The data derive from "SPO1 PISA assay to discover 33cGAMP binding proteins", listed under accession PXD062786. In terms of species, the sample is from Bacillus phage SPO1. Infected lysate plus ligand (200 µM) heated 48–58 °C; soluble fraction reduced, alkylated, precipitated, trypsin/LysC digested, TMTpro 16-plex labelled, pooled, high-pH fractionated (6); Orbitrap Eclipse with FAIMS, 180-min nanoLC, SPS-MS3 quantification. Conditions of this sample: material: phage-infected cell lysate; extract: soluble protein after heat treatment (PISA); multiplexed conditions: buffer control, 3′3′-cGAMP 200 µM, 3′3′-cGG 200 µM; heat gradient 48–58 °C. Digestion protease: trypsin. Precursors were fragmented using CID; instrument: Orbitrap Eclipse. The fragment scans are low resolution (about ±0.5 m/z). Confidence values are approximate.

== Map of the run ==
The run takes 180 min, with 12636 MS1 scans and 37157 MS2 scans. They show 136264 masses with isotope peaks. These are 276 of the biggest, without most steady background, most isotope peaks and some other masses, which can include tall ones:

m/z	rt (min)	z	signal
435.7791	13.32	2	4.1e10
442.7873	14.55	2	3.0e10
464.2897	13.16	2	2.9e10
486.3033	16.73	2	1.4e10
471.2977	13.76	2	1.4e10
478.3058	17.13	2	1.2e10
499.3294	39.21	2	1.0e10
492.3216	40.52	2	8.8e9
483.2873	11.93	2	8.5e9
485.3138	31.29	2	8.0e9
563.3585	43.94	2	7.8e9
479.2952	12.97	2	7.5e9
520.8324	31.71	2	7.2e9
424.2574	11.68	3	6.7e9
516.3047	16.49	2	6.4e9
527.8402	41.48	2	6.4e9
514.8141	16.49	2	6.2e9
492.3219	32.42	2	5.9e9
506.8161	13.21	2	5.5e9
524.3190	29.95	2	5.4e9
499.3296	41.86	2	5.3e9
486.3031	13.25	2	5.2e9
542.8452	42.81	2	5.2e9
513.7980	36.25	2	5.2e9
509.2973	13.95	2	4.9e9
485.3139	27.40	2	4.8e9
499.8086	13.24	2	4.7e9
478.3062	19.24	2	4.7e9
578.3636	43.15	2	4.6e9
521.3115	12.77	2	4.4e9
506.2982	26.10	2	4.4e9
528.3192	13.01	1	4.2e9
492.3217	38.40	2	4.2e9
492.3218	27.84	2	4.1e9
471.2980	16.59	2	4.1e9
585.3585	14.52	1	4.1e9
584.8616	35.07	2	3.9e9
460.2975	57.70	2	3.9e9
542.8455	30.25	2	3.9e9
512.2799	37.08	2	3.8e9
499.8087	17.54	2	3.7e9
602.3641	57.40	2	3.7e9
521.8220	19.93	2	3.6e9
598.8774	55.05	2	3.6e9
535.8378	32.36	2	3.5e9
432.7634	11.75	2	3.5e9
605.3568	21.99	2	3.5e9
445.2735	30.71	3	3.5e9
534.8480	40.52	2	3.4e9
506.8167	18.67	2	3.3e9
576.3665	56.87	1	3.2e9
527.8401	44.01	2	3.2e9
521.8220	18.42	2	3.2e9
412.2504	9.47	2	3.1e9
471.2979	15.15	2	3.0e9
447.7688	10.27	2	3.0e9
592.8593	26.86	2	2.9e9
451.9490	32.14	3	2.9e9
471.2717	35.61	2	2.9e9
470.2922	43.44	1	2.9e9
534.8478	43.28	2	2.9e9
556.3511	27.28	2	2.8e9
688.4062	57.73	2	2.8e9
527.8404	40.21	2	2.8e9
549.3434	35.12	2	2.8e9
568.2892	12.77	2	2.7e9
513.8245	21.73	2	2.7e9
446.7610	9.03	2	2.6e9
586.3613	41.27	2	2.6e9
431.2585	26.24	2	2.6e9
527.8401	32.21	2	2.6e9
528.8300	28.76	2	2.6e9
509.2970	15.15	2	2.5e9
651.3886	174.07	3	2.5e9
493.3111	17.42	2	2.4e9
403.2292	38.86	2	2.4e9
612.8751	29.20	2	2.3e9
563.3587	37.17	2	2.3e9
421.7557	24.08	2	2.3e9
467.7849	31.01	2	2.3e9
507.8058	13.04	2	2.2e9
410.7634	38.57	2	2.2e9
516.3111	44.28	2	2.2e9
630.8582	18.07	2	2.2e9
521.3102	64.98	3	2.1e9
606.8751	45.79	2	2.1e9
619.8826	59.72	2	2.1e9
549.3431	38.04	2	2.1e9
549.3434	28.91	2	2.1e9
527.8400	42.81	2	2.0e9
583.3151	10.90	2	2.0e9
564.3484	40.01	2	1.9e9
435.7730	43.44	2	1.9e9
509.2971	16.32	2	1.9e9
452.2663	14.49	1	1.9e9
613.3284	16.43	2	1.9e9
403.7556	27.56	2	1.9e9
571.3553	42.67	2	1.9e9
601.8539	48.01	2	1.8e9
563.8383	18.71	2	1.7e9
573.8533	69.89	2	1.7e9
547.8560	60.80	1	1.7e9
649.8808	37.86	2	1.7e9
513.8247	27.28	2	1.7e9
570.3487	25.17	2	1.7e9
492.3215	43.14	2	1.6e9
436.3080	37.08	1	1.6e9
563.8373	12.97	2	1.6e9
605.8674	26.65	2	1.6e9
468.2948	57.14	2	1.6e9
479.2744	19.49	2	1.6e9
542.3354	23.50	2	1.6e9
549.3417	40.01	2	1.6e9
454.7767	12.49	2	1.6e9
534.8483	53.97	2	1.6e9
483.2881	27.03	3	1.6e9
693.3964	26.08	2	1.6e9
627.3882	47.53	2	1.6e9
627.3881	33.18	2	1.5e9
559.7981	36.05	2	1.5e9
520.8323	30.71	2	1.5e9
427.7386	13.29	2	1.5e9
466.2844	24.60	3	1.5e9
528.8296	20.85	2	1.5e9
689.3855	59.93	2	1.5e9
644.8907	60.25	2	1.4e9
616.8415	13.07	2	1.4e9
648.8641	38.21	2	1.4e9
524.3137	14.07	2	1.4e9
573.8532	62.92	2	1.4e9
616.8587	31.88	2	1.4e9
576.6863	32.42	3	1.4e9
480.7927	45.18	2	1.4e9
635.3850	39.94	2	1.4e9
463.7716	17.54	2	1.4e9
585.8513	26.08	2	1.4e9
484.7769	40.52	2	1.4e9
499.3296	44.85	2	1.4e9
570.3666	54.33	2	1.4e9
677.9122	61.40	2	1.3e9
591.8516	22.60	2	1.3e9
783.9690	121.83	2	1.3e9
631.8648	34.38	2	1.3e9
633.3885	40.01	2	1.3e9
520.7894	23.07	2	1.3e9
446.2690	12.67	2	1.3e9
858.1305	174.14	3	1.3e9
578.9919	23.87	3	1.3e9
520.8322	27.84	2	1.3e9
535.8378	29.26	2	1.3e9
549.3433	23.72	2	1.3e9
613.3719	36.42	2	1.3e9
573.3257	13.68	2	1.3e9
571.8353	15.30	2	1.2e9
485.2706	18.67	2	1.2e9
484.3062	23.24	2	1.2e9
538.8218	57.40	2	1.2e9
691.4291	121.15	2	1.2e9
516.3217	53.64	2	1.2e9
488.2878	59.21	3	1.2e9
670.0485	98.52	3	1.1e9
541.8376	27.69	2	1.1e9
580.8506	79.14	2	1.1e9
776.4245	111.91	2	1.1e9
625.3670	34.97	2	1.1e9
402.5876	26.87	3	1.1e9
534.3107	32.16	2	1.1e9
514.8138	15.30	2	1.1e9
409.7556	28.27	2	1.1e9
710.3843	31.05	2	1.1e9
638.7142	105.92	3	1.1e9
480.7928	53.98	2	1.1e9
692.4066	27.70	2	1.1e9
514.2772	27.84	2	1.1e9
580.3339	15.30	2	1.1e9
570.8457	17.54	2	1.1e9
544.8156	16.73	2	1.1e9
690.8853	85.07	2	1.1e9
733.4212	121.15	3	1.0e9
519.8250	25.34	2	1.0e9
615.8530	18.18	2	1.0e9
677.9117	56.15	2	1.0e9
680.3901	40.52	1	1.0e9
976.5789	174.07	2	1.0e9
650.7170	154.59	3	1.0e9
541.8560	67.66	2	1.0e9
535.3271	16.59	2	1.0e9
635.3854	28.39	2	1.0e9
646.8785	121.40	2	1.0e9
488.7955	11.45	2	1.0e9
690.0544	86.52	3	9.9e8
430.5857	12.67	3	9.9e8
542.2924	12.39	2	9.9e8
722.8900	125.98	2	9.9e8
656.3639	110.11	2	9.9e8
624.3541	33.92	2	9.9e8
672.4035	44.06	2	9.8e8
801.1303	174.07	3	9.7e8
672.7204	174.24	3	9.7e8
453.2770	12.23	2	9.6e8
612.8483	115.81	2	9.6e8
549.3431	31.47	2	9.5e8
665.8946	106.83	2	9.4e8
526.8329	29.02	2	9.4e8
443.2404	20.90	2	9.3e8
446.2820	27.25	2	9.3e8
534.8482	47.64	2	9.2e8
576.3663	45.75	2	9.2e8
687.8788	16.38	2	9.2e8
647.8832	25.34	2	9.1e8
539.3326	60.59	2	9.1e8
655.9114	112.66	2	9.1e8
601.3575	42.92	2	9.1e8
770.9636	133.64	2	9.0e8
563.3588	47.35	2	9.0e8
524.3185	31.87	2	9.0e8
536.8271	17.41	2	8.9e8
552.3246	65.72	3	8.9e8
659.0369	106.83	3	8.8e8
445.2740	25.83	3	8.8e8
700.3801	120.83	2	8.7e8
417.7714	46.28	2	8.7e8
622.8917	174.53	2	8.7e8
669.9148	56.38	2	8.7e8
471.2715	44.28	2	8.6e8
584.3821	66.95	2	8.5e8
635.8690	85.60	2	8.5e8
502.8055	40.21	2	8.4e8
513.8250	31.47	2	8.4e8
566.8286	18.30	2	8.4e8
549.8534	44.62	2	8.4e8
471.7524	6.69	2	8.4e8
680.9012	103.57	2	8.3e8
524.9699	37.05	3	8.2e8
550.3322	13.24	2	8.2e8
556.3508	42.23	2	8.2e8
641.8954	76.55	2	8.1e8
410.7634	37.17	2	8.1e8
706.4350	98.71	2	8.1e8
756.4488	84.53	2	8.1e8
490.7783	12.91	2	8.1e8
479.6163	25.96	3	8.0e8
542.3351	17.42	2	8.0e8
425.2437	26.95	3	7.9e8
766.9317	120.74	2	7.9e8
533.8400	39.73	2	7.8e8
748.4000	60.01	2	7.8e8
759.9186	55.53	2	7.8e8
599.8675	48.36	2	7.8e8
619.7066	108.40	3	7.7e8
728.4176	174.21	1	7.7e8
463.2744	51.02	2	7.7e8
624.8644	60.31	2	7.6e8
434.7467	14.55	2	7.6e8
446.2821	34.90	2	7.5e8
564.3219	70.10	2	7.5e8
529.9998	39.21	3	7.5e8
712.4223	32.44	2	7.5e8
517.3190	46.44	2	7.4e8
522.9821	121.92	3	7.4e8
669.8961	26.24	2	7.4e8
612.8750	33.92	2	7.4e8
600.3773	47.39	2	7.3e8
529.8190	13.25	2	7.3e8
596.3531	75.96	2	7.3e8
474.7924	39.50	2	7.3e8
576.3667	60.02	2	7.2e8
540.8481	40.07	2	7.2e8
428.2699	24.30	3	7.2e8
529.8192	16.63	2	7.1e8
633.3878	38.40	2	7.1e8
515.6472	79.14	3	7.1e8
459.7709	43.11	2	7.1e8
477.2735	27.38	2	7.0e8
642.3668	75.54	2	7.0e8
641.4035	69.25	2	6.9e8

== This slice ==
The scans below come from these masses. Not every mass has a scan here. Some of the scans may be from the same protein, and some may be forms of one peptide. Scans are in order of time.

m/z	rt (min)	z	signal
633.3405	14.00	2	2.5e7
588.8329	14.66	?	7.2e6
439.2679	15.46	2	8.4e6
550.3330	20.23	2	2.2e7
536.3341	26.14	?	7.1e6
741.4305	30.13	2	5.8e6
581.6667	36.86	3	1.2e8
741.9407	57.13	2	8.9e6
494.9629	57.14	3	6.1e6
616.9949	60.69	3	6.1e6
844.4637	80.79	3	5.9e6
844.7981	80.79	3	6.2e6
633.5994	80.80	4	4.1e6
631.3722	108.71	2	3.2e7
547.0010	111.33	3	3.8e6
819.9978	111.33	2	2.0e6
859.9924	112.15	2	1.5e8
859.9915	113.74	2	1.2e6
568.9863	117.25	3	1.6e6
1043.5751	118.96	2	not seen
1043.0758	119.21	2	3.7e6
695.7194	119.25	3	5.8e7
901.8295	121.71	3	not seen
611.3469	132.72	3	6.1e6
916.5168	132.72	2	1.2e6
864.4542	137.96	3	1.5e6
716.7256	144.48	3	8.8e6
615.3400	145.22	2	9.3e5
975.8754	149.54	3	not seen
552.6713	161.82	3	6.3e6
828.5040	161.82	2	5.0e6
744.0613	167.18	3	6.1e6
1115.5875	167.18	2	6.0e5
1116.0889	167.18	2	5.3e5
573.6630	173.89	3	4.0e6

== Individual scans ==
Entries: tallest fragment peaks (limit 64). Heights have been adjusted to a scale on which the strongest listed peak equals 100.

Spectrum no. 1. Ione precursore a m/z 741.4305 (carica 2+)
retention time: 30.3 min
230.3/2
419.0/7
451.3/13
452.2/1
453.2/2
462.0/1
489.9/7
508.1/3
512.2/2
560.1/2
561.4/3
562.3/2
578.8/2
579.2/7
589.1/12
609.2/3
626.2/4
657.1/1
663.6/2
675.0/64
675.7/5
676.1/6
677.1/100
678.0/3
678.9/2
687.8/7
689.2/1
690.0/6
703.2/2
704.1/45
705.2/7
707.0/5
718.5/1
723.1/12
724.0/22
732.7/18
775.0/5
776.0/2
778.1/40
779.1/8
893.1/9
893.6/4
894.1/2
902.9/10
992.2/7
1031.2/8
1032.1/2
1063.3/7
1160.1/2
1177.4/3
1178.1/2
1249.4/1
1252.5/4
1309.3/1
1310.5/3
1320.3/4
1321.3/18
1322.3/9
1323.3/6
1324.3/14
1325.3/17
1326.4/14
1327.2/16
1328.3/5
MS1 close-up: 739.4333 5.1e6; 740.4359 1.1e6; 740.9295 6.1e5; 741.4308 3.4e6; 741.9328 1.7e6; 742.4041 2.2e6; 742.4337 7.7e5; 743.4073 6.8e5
Plausible peptides:
- (tmtpro)-NAVDAQQK(tmtpro) | very high, 99%
What each peak is:
m/z 451.3: y1
m/z 579.2: y2
m/z 707.0: y3
m/z 778.1: y4
m/z 893.1: y5
m/z 992.2: y6
m/z 1063.3: y7
m/z 419.0: b1
m/z 489.9: b2
m/z 589.1: b3
m/z 704.1: b4
m/z 775.0: b5
m/z 1031.2: b7
m/z 690.0: y3-NH3
m/z 452.2: y1 isotope
m/z 705.2: b4 isotope
m/z 776.0: b5 isotope
m/z 779.1: y4 isotope
m/z 1032.1: b7 isotope

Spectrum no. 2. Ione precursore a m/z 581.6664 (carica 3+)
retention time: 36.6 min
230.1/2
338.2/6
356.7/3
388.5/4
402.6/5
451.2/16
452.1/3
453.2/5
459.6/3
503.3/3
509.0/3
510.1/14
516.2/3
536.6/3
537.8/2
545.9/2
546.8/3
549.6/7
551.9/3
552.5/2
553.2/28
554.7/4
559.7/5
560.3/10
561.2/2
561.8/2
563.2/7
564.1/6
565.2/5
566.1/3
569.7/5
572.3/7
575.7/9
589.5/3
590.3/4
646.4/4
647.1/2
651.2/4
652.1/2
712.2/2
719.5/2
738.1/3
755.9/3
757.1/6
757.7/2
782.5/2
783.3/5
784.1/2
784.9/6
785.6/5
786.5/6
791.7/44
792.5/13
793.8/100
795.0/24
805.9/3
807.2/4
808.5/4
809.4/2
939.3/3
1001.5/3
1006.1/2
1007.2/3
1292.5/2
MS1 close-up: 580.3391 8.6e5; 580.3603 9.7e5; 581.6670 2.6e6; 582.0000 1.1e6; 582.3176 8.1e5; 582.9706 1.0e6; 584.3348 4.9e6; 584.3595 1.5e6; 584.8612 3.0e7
Plausible peptides:
- (tmtpro)-VRDENSSSLK(tmtpro) | very high, 99%
What each peak is:
m/z 451.2: y1
m/z 560.3: b2
m/z 338.2: b3++
m/z 459.6: b5++
m/z 503.3: b6++
m/z 546.8: b7++
m/z 590.3: b8++
m/z 1292.5: b9
m/z 786.5: b4-H2O
m/z 575.7: precursor-H2O+++
m/z 452.1: y1 isotope
m/z 561.2: b2 isotope

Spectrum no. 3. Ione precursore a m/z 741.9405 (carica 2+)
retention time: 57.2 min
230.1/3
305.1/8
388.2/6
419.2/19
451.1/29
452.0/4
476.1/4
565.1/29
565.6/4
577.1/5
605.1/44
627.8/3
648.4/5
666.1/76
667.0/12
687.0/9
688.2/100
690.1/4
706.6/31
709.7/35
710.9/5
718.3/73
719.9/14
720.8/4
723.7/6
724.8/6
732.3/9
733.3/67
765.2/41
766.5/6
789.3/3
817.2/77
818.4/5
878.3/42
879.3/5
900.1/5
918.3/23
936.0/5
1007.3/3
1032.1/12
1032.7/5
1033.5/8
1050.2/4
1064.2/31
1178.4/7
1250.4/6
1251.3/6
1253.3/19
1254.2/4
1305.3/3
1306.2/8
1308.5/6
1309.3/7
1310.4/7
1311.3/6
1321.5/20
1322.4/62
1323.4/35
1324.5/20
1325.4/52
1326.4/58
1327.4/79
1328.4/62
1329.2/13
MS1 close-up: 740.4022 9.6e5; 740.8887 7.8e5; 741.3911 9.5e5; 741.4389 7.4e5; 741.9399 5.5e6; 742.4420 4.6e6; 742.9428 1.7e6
Plausible peptides:
- (tmtpro)-NGEIVTNK(tmtpro) | very high, 99%
What each peak is:
m/z 451.1: y1
m/z 565.1: y2
m/z 666.1: y3
m/z 765.2: y4
m/z 878.3: y5
m/z 1007.3: y6
m/z 1064.2: y7
m/z 419.2: b1
m/z 476.1: b2
m/z 605.1: b3
m/z 718.3: b4
m/z 817.2: b5
m/z 918.3: b6
m/z 1032.1: b7
m/z 577.1: a3
m/z 690.1: a4
m/z 789.3: a5
m/z 452.0: y1 isotope
m/z 667.0: y3 isotope
m/z 818.4: b5 isotope
m/z 879.3: y5 isotope

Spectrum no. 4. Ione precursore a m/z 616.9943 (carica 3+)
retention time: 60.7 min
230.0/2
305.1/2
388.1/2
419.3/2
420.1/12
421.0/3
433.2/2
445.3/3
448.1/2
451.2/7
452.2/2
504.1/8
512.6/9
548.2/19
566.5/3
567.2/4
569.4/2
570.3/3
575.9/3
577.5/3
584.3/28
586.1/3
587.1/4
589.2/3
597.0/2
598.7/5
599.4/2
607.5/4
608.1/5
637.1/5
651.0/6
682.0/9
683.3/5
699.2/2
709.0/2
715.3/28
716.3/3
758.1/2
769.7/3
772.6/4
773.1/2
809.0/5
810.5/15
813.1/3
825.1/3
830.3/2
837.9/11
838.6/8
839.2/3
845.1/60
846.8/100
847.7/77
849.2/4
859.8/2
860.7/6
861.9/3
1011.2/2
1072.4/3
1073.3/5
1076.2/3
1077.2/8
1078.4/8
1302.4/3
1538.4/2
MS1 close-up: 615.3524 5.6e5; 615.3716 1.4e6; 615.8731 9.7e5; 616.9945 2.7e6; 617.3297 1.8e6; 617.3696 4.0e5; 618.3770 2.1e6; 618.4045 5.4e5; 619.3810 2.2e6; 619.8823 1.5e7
Plausible peptides:
- (tmtpro)-DFDRGENYPK(tmtpro) | very high, 99%
What each peak is:
m/z 451.2: y1
m/z 548.2: y2
m/z 584.3: y7++
m/z 715.3: y9++
m/z 420.1: b1
m/z 567.2: b2
m/z 682.0: b3
m/z 448.1: b5++
m/z 512.6: b6++
m/z 433.2: y1-H2O
m/z 421.0: b1 isotope
m/z 452.2: y1 isotope

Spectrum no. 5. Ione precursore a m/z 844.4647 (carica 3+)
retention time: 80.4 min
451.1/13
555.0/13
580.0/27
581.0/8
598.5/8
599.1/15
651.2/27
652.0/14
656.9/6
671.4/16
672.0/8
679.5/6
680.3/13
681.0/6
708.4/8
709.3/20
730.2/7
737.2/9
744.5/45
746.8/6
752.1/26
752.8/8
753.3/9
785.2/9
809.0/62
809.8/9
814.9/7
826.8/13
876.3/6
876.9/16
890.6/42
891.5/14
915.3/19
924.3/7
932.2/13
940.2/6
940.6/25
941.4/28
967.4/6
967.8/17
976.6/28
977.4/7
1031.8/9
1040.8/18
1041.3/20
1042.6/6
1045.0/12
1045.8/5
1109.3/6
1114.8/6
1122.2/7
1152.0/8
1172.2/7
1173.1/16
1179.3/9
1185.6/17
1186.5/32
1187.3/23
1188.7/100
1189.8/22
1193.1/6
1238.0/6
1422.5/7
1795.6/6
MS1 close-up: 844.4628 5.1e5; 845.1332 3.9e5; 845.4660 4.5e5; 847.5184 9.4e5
Plausible peptides:
- (tmtpro)-K(tmtpro)GESVSYGAEYTAEK(tmtpro) | very high, 99%
What each peak is:
m/z 451.1: y1
m/z 580.0: y2
m/z 651.2: y3
m/z 915.3: y5
m/z 1422.5: y10
m/z 737.2: b1
m/z 599.1: b6++
m/z 680.3: b7++
m/z 744.5: b9++
m/z 809.0: b10++
m/z 890.6: b11++
m/z 941.4: b12++
m/z 976.6: b13++
m/z 1041.3: b14++
m/z 671.4: b7-H2O++
m/z 967.4: b13-H2O++
m/z 1031.8: b14-H2O++
m/z 709.3: a1 or b8++
m/z 752.1: y4 or y11-H2O++
m/z 932.2: b12-H2O++ or b12-NH3++
m/z 581.0: y2 isotope
m/z 652.0: y3 isotope

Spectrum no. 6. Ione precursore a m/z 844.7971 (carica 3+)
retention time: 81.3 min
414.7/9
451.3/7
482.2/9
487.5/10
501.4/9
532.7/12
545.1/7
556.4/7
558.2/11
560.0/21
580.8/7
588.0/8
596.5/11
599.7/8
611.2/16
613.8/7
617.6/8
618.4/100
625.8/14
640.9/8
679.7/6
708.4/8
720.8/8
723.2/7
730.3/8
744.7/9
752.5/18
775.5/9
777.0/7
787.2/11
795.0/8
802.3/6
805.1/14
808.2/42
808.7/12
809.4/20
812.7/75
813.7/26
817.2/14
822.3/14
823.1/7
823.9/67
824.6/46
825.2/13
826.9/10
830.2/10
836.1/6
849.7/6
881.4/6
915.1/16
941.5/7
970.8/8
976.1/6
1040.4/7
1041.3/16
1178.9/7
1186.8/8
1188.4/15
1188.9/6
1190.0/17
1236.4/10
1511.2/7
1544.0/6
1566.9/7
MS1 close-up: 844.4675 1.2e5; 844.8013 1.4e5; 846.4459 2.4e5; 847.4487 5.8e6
Plausible peptides:
- (tmtpro)-K(tmtpro)GESVSYGAEYTAEK(tmtpro) as its M+1 isotope | low, 50%
What each peak is:
m/z 451.3: y1
m/z 752.5: y4
m/z 558.2: y7++
m/z 805.1: y12++
m/z 744.7: b9++
m/z 1041.3: b14++

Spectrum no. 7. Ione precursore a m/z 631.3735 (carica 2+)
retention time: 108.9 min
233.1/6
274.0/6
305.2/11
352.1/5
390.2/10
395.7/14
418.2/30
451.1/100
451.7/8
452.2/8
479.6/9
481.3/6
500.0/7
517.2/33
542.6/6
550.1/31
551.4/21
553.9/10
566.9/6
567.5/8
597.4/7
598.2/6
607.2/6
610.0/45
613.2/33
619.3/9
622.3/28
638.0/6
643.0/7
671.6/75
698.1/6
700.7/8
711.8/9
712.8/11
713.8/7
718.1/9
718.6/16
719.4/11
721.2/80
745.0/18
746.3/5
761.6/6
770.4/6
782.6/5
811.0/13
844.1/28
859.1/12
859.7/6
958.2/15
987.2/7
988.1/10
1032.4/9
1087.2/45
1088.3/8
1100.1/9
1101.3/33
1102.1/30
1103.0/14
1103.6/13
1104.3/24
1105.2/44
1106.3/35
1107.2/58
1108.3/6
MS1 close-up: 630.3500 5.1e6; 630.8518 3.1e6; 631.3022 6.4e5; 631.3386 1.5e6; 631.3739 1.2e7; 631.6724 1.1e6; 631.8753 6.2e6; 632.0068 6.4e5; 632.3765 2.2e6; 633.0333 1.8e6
Plausible peptides:
- (tmtpro)-LVDLNVER | high, 95%
What each peak is:
m/z 844.1: y7
m/z 418.2: b1
m/z 859.1: b5
m/z 958.2: b6
m/z 1087.2: b7
m/z 517.2: b2 or y4
m/z 745.0: y6 or b4
m/z 622.3: precursor-H2O++
m/z 1088.3: b7 isotope

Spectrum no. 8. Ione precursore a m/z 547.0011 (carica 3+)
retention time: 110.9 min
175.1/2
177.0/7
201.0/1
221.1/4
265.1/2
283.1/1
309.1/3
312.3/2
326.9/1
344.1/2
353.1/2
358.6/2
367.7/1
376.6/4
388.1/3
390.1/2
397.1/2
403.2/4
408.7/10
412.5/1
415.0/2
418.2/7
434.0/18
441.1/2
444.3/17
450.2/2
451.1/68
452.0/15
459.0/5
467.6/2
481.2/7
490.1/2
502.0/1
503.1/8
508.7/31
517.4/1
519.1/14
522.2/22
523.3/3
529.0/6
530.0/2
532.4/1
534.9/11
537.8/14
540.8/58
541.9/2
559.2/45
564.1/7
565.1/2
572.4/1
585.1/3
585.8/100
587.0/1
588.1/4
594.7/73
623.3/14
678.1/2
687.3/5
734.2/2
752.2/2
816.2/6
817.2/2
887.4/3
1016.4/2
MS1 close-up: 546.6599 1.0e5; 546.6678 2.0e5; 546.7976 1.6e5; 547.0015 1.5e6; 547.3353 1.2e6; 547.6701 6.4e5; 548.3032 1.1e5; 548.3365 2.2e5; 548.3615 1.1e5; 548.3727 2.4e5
Plausible peptides:
- (tmtpro)-ALVVEAETAK(tmtpro) | very high, 99%
What each peak is:
m/z 451.1: y1
m/z 522.2: y2
m/z 623.3: y3
m/z 752.2: y4
m/z 376.6: y4++
m/z 588.1: b3
m/z 687.3: b4
m/z 408.7: b5++
m/z 887.4: b6
m/z 444.3: b6++
m/z 508.7: b7++
m/z 559.2: b8++
m/z 594.7: b9++
m/z 434.0: y1-NH3
m/z 403.2: y5-H2O++
m/z 585.8: b9-H2O++
m/z 540.8: precursor-H2O+++
m/z 452.0: y1 isotope
m/z 523.3: y2 isotope

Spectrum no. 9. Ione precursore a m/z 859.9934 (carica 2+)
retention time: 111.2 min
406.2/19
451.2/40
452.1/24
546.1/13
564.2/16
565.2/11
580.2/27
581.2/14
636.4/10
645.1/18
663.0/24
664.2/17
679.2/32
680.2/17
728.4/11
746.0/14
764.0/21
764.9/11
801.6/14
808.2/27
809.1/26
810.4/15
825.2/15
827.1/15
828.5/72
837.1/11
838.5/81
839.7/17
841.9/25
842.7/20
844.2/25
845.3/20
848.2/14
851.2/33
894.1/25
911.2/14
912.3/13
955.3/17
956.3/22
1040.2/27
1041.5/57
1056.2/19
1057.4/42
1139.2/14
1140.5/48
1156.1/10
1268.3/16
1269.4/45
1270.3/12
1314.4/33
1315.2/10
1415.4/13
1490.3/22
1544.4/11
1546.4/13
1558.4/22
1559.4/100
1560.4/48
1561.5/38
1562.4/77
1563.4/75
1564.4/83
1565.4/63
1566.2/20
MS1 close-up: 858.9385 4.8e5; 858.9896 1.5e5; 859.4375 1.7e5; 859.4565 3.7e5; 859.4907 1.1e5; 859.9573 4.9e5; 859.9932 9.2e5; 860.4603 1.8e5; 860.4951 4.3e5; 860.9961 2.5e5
Plausible peptides:
- (tmtpro)-TGTVTFEVEK(tmtpro) | very high, 99%
What each peak is:
m/z 451.2: y1
m/z 580.2: y2
m/z 679.2: y3
m/z 808.2: y4
m/z 955.3: y5
m/z 1056.2: y6
m/z 406.2: b1
m/z 564.2: b3
m/z 663.0: b4
m/z 764.0: b5
m/z 911.2: b6
m/z 1040.2: b7
m/z 1268.3: b9
m/z 546.1: b3-H2O
m/z 645.1: b4-H2O
m/z 851.2: precursor-H2O++
m/z 680.2: y3 isotope
m/z 764.9: b5 isotope

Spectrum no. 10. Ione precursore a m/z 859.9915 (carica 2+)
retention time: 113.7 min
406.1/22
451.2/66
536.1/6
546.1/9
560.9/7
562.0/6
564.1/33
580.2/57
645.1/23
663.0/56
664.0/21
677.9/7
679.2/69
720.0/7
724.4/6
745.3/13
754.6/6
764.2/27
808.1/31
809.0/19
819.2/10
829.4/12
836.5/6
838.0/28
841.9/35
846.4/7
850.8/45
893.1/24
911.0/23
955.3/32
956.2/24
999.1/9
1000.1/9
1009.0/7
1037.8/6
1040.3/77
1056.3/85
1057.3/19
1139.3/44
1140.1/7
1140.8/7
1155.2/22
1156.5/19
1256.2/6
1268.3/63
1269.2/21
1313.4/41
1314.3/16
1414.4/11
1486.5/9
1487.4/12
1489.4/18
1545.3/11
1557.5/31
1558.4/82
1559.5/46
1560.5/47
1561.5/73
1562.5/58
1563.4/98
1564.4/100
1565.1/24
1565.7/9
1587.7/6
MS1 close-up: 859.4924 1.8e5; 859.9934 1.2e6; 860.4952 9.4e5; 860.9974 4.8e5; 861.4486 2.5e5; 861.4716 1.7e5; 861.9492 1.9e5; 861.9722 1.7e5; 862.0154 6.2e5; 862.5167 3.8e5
The same precursor as scan 9, but 3 min later. Recurring here: that scan's b7, b9, y1, y2, y3, y4, y5 and y6.
Plausible peptides:
- (tmtpro)-TGTVTFEVEK(tmtpro) | very high, 99%
What each peak is:
m/z 451.2: y1
m/z 580.2: y2
m/z 679.2: y3
m/z 808.1: y4
m/z 955.3: y5
m/z 1056.3: y6
m/z 1155.2: y7
m/z 1256.2: y8
m/z 1313.4: y9
m/z 406.1: b1
m/z 564.1: b3
m/z 663.0: b4
m/z 764.2: b5
m/z 911.0: b6
m/z 1040.3: b7
m/z 1139.3: b8
m/z 1268.3: b9
m/z 546.1: b3-H2O
m/z 645.1: b4-H2O
m/z 893.1: b6-H2O
m/z 536.1: a3
m/z 850.8: precursor-H2O++
m/z 664.0: b4 isotope
m/z 809.0: y4 isotope
m/z 956.2: y5 isotope
m/z 1057.3: y6 isotope
m/z 1140.1: b8 isotope
m/z 1269.2: b9 isotope
m/z 1314.3: y9 isotope

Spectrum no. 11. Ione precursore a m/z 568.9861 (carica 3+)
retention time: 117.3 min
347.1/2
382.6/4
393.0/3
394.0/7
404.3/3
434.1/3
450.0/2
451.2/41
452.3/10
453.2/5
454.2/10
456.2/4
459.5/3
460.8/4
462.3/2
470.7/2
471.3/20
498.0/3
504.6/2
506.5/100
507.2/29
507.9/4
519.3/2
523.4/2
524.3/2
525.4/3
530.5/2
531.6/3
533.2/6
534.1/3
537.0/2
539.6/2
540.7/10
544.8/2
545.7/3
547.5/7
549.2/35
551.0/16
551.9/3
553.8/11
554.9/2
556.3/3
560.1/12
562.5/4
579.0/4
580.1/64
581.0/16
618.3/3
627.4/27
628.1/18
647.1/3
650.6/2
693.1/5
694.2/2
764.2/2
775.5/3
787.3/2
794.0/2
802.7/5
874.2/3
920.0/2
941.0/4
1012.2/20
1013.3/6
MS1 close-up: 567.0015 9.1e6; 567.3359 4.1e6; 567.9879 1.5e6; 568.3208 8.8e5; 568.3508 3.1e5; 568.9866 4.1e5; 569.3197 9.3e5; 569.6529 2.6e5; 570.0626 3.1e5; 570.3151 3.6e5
Plausible peptides:
- (tmtpro)-VNEFM(ox)AIEK(tmtpro) | very high, 99%
What each peak is:
m/z 451.2: y1
m/z 580.1: y2
m/z 693.1: y3
m/z 764.2: y4
m/z 382.6: y4++
m/z 456.2: y5++
m/z 647.1: b3
m/z 471.3: b5++
m/z 1012.2: b6
m/z 506.5: b6++
m/z 627.4: b8++
m/z 434.1: y1-NH3
m/z 452.3: y1 isotope
m/z 581.0: y2 isotope
m/z 694.2: y3 isotope
m/z 1013.3: b6 isotope

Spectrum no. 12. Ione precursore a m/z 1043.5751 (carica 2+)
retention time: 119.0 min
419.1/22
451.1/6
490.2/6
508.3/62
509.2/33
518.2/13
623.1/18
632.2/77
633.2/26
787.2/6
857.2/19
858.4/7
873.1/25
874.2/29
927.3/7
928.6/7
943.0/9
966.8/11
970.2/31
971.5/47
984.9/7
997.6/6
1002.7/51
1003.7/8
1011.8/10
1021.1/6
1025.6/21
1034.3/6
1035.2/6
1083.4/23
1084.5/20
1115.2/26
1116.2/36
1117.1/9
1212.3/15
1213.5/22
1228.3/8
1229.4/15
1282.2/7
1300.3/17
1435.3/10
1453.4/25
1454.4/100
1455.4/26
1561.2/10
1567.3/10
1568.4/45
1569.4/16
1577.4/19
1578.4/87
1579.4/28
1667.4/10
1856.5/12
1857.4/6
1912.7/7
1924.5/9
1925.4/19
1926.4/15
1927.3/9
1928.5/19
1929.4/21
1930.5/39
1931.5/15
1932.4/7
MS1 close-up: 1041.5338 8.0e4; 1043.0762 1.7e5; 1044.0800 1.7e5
Plausible peptides:
- (tmtpro)-NVNPQIIESYDGK(tmtpro) as its M+1 isotope | low, 50%
- (tmtpro)-NVN(deam)PQIIESYDGK(tmtpro) | very low, 30%
- (tmtpro)-NVNPQ(deam)IIESYDGK(tmtpro) | very low, 20%
A deamidated peptide is hard to tell from a heavier isotope of the unmodified one.
What each peak is under the best match:
m/z 451.1: y1
m/z 508.3: y2
m/z 623.1: y3
m/z 873.1: y5
m/z 1115.2: y7
m/z 1228.3: y8
m/z 1453.4: y10
m/z 419.1: b1
m/z 518.2: b2
m/z 632.2: b3
m/z 857.2: b5
m/z 970.2: b6
m/z 1083.4: b7
m/z 1212.3: b8
m/z 1577.4: b11
m/z 633.2: b3 isotope
m/z 858.4: b5 isotope
m/z 1084.5: b7 isotope

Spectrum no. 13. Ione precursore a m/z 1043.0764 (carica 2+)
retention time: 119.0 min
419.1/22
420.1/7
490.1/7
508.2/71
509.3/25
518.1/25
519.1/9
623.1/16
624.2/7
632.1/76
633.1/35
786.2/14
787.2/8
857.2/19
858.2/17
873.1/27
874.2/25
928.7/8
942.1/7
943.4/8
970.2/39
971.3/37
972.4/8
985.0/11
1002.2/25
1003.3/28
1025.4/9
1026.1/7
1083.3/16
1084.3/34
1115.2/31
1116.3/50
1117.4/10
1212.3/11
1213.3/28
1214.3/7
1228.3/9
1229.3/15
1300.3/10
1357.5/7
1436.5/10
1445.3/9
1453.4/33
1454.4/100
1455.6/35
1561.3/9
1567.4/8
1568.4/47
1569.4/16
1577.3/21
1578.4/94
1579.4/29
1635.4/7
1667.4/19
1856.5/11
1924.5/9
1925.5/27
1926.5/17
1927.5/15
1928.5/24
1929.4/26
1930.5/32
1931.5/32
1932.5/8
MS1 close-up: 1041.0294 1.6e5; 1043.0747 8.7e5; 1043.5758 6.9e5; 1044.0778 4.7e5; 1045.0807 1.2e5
Plausible peptides:
- (tmtpro)-NVNPQIIESYDGK(tmtpro) | very high, 99%
What each peak is:
m/z 508.2: y2
m/z 623.1: y3
m/z 786.2: y4
m/z 873.1: y5
m/z 1002.2: y6
m/z 1115.2: y7
m/z 1228.3: y8
m/z 1453.4: y10
m/z 1567.4: y11
m/z 419.1: b1
m/z 518.1: b2
m/z 632.1: b3
m/z 857.2: b5
m/z 970.2: b6
m/z 1083.3: b7
m/z 1212.3: b8
m/z 1577.3: b11
m/z 1436.5: y10-NH3
m/z 420.1: b1 isotope
m/z 509.3: y2 isotope
m/z 519.1: b2 isotope
m/z 624.2: y3 isotope
m/z 633.1: b3 isotope
m/z 787.2: y4 isotope

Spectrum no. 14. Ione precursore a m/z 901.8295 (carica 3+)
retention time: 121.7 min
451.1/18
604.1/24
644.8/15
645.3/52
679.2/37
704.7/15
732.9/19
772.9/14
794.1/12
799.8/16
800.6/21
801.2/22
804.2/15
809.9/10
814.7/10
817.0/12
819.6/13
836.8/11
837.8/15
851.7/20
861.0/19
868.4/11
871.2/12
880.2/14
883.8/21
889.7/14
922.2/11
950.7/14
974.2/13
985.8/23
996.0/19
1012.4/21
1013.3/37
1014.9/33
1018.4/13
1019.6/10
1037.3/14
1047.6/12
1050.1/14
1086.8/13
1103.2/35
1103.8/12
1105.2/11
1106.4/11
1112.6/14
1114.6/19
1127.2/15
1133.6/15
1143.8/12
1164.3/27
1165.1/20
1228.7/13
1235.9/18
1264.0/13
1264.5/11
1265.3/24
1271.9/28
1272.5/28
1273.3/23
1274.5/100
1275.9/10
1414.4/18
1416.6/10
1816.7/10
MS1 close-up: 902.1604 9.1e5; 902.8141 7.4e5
Plausible peptides:
- (tmtpro)-AVEEAGIEPVDRPEIDVEK(tmtpro) | very high, 99%
What each peak is:
m/z 451.1: y1
m/z 679.2: y3
m/z 794.1: y4
m/z 645.3: y8++
m/z 801.2: y11++
m/z 922.2: y13++
m/z 950.7: y14++
m/z 985.8: y15++
m/z 1164.3: y18++
m/z 604.1: b3
m/z 804.2: b5
m/z 861.0: b6
m/z 974.2: b7
m/z 1103.2: b8
m/z 1414.4: b11
m/z 1013.3: b16++
m/z 1127.2: b18++
m/z 1018.4: y6-H2O
m/z 1272.5: y8-NH3
m/z 889.7: b14-H2O++
m/z 1273.3: y8-NH3 isotope

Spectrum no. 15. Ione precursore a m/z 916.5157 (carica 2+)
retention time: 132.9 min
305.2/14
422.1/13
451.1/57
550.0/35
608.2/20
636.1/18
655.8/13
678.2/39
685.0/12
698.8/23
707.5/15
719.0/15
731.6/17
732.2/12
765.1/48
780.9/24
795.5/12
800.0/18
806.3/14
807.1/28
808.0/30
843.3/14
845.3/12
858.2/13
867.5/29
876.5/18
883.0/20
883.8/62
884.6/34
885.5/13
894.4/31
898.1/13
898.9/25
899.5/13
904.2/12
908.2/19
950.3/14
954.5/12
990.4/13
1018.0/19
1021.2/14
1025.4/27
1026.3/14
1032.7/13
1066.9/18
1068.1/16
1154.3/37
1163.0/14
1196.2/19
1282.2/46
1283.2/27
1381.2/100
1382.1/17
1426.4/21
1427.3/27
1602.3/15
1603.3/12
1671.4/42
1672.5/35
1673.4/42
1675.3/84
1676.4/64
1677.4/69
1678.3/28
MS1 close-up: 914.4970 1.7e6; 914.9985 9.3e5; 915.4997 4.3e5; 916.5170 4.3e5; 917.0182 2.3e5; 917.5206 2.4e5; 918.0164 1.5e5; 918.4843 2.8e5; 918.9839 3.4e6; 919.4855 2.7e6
Plausible peptides:
- (tmtpro)-TTEEFLEQVK(tmtpro) | very high, 98%
What each peak is:
m/z 451.1: y1
m/z 550.0: y2
m/z 678.2: y3
m/z 807.1: y4
m/z 1196.2: y7
m/z 1426.4: y9
m/z 636.1: b3
m/z 765.1: b4
m/z 1025.4: b6
m/z 1154.3: b7
m/z 1282.2: b8
m/z 1381.2: b9
m/z 608.2: a3
m/z 1026.3: b6 isotope
m/z 1283.2: b8 isotope
m/z 1382.1: b9 isotope

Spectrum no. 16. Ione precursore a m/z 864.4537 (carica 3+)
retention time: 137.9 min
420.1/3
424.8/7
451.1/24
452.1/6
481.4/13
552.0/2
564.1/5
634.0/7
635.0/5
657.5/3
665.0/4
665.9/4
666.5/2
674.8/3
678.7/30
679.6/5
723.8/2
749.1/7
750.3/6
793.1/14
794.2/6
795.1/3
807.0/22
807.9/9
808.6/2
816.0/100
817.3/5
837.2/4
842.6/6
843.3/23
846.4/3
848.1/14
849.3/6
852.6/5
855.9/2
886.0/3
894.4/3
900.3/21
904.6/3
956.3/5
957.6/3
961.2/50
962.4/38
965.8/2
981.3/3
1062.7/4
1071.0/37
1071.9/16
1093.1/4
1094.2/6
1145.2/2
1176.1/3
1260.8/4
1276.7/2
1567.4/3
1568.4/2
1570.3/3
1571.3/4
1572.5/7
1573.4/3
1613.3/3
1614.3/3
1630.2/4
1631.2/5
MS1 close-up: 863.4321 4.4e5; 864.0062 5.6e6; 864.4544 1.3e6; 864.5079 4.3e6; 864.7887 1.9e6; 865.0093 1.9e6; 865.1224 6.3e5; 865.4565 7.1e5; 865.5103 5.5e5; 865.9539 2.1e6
Plausible peptides:
- (tmtpro)-TTIEVLPSDM(ox)GGNYDNLK(tmtpro) | very high, 99%
What each peak is:
m/z 451.1: y1
m/z 793.1: y4
m/z 956.3: y5
m/z 816.0: y12++
m/z 1093.1: y17++
m/z 749.1: b4
m/z 848.1: b5
m/z 961.2: b6
m/z 481.4: b6++
m/z 900.3: b14++
m/z 1071.0: b17++
m/z 807.0: y12-H2O++ or y12-NH3++
m/z 452.1: y1 isotope
m/z 794.2: y4 isotope
m/z 849.3: b5 isotope
m/z 962.4: b6 isotope

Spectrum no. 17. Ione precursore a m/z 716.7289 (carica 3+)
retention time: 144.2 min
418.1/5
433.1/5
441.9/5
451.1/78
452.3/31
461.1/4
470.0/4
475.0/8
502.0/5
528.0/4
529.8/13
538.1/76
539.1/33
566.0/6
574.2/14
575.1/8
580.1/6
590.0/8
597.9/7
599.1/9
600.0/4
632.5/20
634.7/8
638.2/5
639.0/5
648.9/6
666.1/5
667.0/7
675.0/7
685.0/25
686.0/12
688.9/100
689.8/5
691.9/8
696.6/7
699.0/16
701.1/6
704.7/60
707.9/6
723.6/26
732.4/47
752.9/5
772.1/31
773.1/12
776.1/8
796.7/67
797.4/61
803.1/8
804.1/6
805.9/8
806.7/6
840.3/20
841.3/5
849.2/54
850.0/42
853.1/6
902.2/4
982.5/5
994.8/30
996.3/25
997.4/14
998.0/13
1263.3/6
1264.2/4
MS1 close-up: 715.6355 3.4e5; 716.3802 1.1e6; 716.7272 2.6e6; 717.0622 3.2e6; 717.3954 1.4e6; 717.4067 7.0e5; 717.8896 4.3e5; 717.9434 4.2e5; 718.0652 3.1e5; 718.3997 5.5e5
Plausible peptides:
- (tmtpro)-GISQITDEDISFSK(tmtpro) | very high, 99%
What each peak is:
m/z 451.1: y1
m/z 538.1: y2
m/z 685.0: y3
m/z 772.1: y4
m/z 475.0: b2
m/z 803.1: b5
m/z 1263.3: b9
m/z 632.5: b9++
m/z 688.9: b10++
m/z 732.4: b11++
m/z 805.9: b12++
m/z 849.2: b13++
m/z 433.1: y1-H2O
m/z 796.7: b12-H2O++
m/z 840.3: b13-H2O++
m/z 452.3: y1 isotope
m/z 539.1: y2 isotope
m/z 686.0: y3 isotope
m/z 773.1: y4 isotope
m/z 1264.2: b9 isotope

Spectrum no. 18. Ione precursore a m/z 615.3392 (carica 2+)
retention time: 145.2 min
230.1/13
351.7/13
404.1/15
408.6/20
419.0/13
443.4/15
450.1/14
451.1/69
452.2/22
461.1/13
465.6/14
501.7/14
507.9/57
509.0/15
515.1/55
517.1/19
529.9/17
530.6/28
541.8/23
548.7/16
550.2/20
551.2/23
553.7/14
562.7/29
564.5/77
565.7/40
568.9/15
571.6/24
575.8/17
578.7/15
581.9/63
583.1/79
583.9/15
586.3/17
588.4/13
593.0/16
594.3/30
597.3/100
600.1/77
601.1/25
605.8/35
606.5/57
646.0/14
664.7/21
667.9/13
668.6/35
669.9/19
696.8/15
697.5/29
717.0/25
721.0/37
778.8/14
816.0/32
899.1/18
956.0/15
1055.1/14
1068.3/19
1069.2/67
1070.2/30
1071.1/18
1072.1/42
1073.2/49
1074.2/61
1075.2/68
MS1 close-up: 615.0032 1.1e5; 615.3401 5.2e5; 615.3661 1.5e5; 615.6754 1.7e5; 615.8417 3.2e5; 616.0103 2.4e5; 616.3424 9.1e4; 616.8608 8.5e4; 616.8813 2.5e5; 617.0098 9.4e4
Plausible peptides:
- (tmtpro)-NFWFGVR | high, 90%
What each peak is:
m/z 606.5: precursor-H2O++

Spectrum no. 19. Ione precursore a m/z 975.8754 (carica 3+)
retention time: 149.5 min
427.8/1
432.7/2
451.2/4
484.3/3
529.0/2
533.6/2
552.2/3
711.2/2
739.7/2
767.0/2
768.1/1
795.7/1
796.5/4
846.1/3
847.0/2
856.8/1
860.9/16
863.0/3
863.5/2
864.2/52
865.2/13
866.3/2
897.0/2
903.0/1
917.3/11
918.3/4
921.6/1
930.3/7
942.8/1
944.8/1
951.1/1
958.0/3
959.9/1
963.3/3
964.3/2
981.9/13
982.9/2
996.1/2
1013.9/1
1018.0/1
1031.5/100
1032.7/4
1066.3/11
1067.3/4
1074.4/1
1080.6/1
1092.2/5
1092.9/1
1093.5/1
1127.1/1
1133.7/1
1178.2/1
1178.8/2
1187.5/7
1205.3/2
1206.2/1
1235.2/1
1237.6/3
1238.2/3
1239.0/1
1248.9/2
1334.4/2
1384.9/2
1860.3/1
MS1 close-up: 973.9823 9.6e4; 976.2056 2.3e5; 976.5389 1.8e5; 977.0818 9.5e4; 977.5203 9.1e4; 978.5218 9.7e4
Plausible peptides:
- (tmtpro)-SHPVEIVPEEGIEIEVPSQTK(tmtpro) | very high, 99%
What each peak is:
m/z 451.2: y1
m/z 552.2: y2
m/z 864.2: y5
m/z 432.7: y5++
m/z 963.3: y6
m/z 930.3: y14++
m/z 484.3: b6++
m/z 1066.3: b7
m/z 711.2: b10++
m/z 739.7: b11++
m/z 796.5: b12++
m/z 860.9: b13++
m/z 917.3: b14++
m/z 981.9: b15++
m/z 1031.5: b16++
m/z 1238.2: b20++
m/z 865.2: y5 isotope
m/z 964.3: y6 isotope
m/z 1067.3: b7 isotope

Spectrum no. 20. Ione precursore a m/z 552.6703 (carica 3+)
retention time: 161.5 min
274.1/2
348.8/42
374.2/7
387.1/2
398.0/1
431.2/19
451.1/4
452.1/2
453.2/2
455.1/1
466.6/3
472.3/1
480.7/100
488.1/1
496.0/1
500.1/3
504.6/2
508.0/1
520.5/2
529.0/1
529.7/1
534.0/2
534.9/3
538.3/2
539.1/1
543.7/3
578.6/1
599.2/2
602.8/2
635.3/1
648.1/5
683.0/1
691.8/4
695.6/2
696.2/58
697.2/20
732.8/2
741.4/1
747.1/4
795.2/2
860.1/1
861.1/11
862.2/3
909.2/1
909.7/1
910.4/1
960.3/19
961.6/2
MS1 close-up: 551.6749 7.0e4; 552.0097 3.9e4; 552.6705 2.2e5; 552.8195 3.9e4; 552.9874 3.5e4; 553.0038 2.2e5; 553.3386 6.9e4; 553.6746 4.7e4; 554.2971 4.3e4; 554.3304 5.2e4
Plausible peptides:
- (tmtpro)-EVDVNVPVIIVR | very high, 99%
What each peak is:
m/z 387.1: y3
m/z 500.1: y4
m/z 599.2: y5
m/z 696.2: y6
m/z 348.8: y6++
m/z 648.1: b3
m/z 747.1: b4
m/z 861.1: b5
m/z 431.2: b5++
m/z 960.3: b6
m/z 480.7: b6++
m/z 691.8: b10++
m/z 697.2: y6 isotope
m/z 862.2: b5 isotope

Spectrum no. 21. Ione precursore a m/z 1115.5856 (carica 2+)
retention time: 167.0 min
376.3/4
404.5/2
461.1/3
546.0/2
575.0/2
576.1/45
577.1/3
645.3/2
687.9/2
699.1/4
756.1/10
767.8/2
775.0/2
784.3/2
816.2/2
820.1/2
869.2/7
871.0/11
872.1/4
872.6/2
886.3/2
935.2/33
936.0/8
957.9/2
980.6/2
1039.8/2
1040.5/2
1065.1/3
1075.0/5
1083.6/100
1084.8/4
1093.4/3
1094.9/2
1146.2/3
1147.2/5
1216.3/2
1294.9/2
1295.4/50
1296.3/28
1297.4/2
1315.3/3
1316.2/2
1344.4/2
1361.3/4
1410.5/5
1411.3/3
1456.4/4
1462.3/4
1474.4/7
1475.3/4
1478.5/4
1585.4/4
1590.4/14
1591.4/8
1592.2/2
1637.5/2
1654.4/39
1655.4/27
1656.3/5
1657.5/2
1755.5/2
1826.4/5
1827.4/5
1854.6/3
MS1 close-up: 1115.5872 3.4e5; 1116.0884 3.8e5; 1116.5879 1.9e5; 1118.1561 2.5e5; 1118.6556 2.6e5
Plausible peptides:
- (tmtpro)-VGDPM(ox)DPDTIIGPLINSR | very high, 99%
What each peak is:
m/z 699.1: y6
m/z 756.1: y7
m/z 869.2: y8
m/z 1083.6: y10
m/z 1295.4: y12
m/z 1410.5: y13
m/z 1654.4: y15
m/z 461.1: b2
m/z 576.1: b3
m/z 820.1: b5
m/z 935.2: b6
m/z 1147.2: b8
m/z 1361.3: b10
m/z 1474.4: b11
m/z 1854.6: b15
m/z 1456.4: b11-H2O
m/z 645.3: a4
m/z 577.1: b3 isotope
m/z 936.0: b6 isotope
m/z 1084.8: y10 isotope
m/z 1296.3: y12 isotope
m/z 1411.3: y13 isotope
m/z 1475.3: b11 isotope
m/z 1655.4: y15 isotope

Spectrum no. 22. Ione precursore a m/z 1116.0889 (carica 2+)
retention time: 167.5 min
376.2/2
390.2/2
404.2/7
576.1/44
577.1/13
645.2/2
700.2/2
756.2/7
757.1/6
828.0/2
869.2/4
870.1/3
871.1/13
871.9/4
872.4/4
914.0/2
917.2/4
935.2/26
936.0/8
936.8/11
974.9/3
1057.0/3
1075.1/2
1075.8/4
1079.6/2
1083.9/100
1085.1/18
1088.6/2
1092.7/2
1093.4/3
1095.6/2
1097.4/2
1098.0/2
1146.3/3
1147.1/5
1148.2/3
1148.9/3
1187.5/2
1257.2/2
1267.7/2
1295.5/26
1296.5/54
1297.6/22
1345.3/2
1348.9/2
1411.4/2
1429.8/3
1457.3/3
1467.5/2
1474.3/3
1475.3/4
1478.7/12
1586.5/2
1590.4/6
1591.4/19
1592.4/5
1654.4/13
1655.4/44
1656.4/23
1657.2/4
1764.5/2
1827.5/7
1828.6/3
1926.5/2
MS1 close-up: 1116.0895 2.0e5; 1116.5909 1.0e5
Plausible peptides:
- (tmtpro)-VGDPM(ox)DPDTIIGPLINSR as its M+1 isotope | low, 45%
What each peak is:
m/z 756.2: y7
m/z 869.2: y8
m/z 1295.5: y12
m/z 1654.4: y15
m/z 914.0: y17++
m/z 404.2: b1
m/z 576.1: b3
m/z 935.2: b6
m/z 1147.1: b8
m/z 917.2: b6-H2O
m/z 645.2: a4
m/z 577.1: b3 isotope
m/z 936.0: b6 isotope
m/z 1148.2: b8 isotope

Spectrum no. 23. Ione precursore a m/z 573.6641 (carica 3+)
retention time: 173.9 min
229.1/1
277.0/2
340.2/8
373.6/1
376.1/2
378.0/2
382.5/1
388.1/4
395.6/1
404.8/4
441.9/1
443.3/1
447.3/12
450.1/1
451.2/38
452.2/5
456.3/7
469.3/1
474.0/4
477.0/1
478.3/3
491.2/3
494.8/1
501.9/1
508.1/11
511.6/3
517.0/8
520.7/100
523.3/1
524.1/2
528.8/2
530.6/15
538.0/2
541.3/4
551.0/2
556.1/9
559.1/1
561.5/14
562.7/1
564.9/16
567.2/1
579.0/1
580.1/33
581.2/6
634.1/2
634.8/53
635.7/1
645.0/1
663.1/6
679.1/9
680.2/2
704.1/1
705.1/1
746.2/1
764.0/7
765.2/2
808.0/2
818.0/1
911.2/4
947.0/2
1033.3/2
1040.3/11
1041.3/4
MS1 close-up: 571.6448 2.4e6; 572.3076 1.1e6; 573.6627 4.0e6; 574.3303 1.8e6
Same neutral mass as scan 9, in a different charge state, but 63 min later. The peaks in common include scan 9's b4, b5, b6, b7, y1, y2 and y3.
Plausible peptides:
- (tmtpro)-TGTVTFEVEK(tmtpro) | very high, 99%
What each peak is:
m/z 451.2: y1
m/z 580.1: y2
m/z 679.1: y3
m/z 340.2: y3++
m/z 404.8: y4++
m/z 478.3: y5++
m/z 663.1: b4
m/z 764.0: b5
m/z 911.2: b6
m/z 456.3: b6++
m/z 1040.3: b7
m/z 520.7: b7++
m/z 634.8: b9++
m/z 447.3: b6-H2O++
m/z 511.6: b7-H2O++
m/z 378.0: a1
m/z 561.5: b8-H2O++ or b8-NH3++
m/z 452.2: y1 isotope
m/z 581.2: y2 isotope
m/z 680.2: y3 isotope
m/z 765.2: b5 isotope
m/z 1041.3: b7 isotope

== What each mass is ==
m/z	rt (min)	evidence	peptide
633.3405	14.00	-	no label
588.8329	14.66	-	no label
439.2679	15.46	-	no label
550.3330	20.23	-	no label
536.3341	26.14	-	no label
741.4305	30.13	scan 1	(tmtpro)-NAVDAQQK(tmtpro)
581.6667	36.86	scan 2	(tmtpro)-VRDENSSSLK(tmtpro)
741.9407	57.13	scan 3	(tmtpro)-NGEIVTNK(tmtpro)
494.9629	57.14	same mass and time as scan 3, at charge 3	(tmtpro)-NGEIVTNK(tmtpro)
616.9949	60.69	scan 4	(tmtpro)-DFDRGENYPK(tmtpro)
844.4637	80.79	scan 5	(tmtpro)-K(tmtpro)GESVSYGAEYTAEK(tmtpro)
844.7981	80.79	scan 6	(tmtpro)-K(tmtpro)GESVSYGAEYTAEK(tmtpro) as its M+1 isotope (uncertain)
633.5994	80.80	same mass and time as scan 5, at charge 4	(tmtpro)-K(tmtpro)GESVSYGAEYTAEK(tmtpro)
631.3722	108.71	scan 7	(tmtpro)-LVDLNVER
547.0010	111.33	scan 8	(tmtpro)-ALVVEAETAK(tmtpro)
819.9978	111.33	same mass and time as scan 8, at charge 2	(tmtpro)-ALVVEAETAK(tmtpro)
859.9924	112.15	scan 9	(tmtpro)-TGTVTFEVEK(tmtpro)
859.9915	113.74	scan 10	(tmtpro)-TGTVTFEVEK(tmtpro)
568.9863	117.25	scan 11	(tmtpro)-VNEFM(ox)AIEK(tmtpro)
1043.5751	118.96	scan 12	(tmtpro)-NVNPQIIESYDGK(tmtpro) as its M+1 isotope (uncertain)
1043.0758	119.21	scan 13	(tmtpro)-NVNPQIIESYDGK(tmtpro)
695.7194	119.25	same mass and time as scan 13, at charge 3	(tmtpro)-NVNPQIIESYDGK(tmtpro)
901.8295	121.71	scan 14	(tmtpro)-AVEEAGIEPVDRPEIDVEK(tmtpro)
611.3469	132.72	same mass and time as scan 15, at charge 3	(tmtpro)-TTEEFLEQVK(tmtpro)
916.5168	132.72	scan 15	(tmtpro)-TTEEFLEQVK(tmtpro)
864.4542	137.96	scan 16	(tmtpro)-TTIEVLPSDM(ox)GGNYDNLK(tmtpro)
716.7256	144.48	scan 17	(tmtpro)-GISQITDEDISFSK(tmtpro)
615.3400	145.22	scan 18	(tmtpro)-NFWFGVR
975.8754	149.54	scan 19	(tmtpro)-SHPVEIVPEEGIEIEVPSQTK(tmtpro)
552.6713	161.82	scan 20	(tmtpro)-EVDVNVPVIIVR
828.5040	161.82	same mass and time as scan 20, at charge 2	(tmtpro)-EVDVNVPVIIVR
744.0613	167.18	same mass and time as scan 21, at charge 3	(tmtpro)-VGDPM(ox)DPDTIIGPLINSR
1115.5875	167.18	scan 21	(tmtpro)-VGDPM(ox)DPDTIIGPLINSR
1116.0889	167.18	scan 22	(tmtpro)-VGDPM(ox)DPDTIIGPLINSR as its M+1 isotope (only a guess)
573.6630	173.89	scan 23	(tmtpro)-TGTVTFEVEK(tmtpro)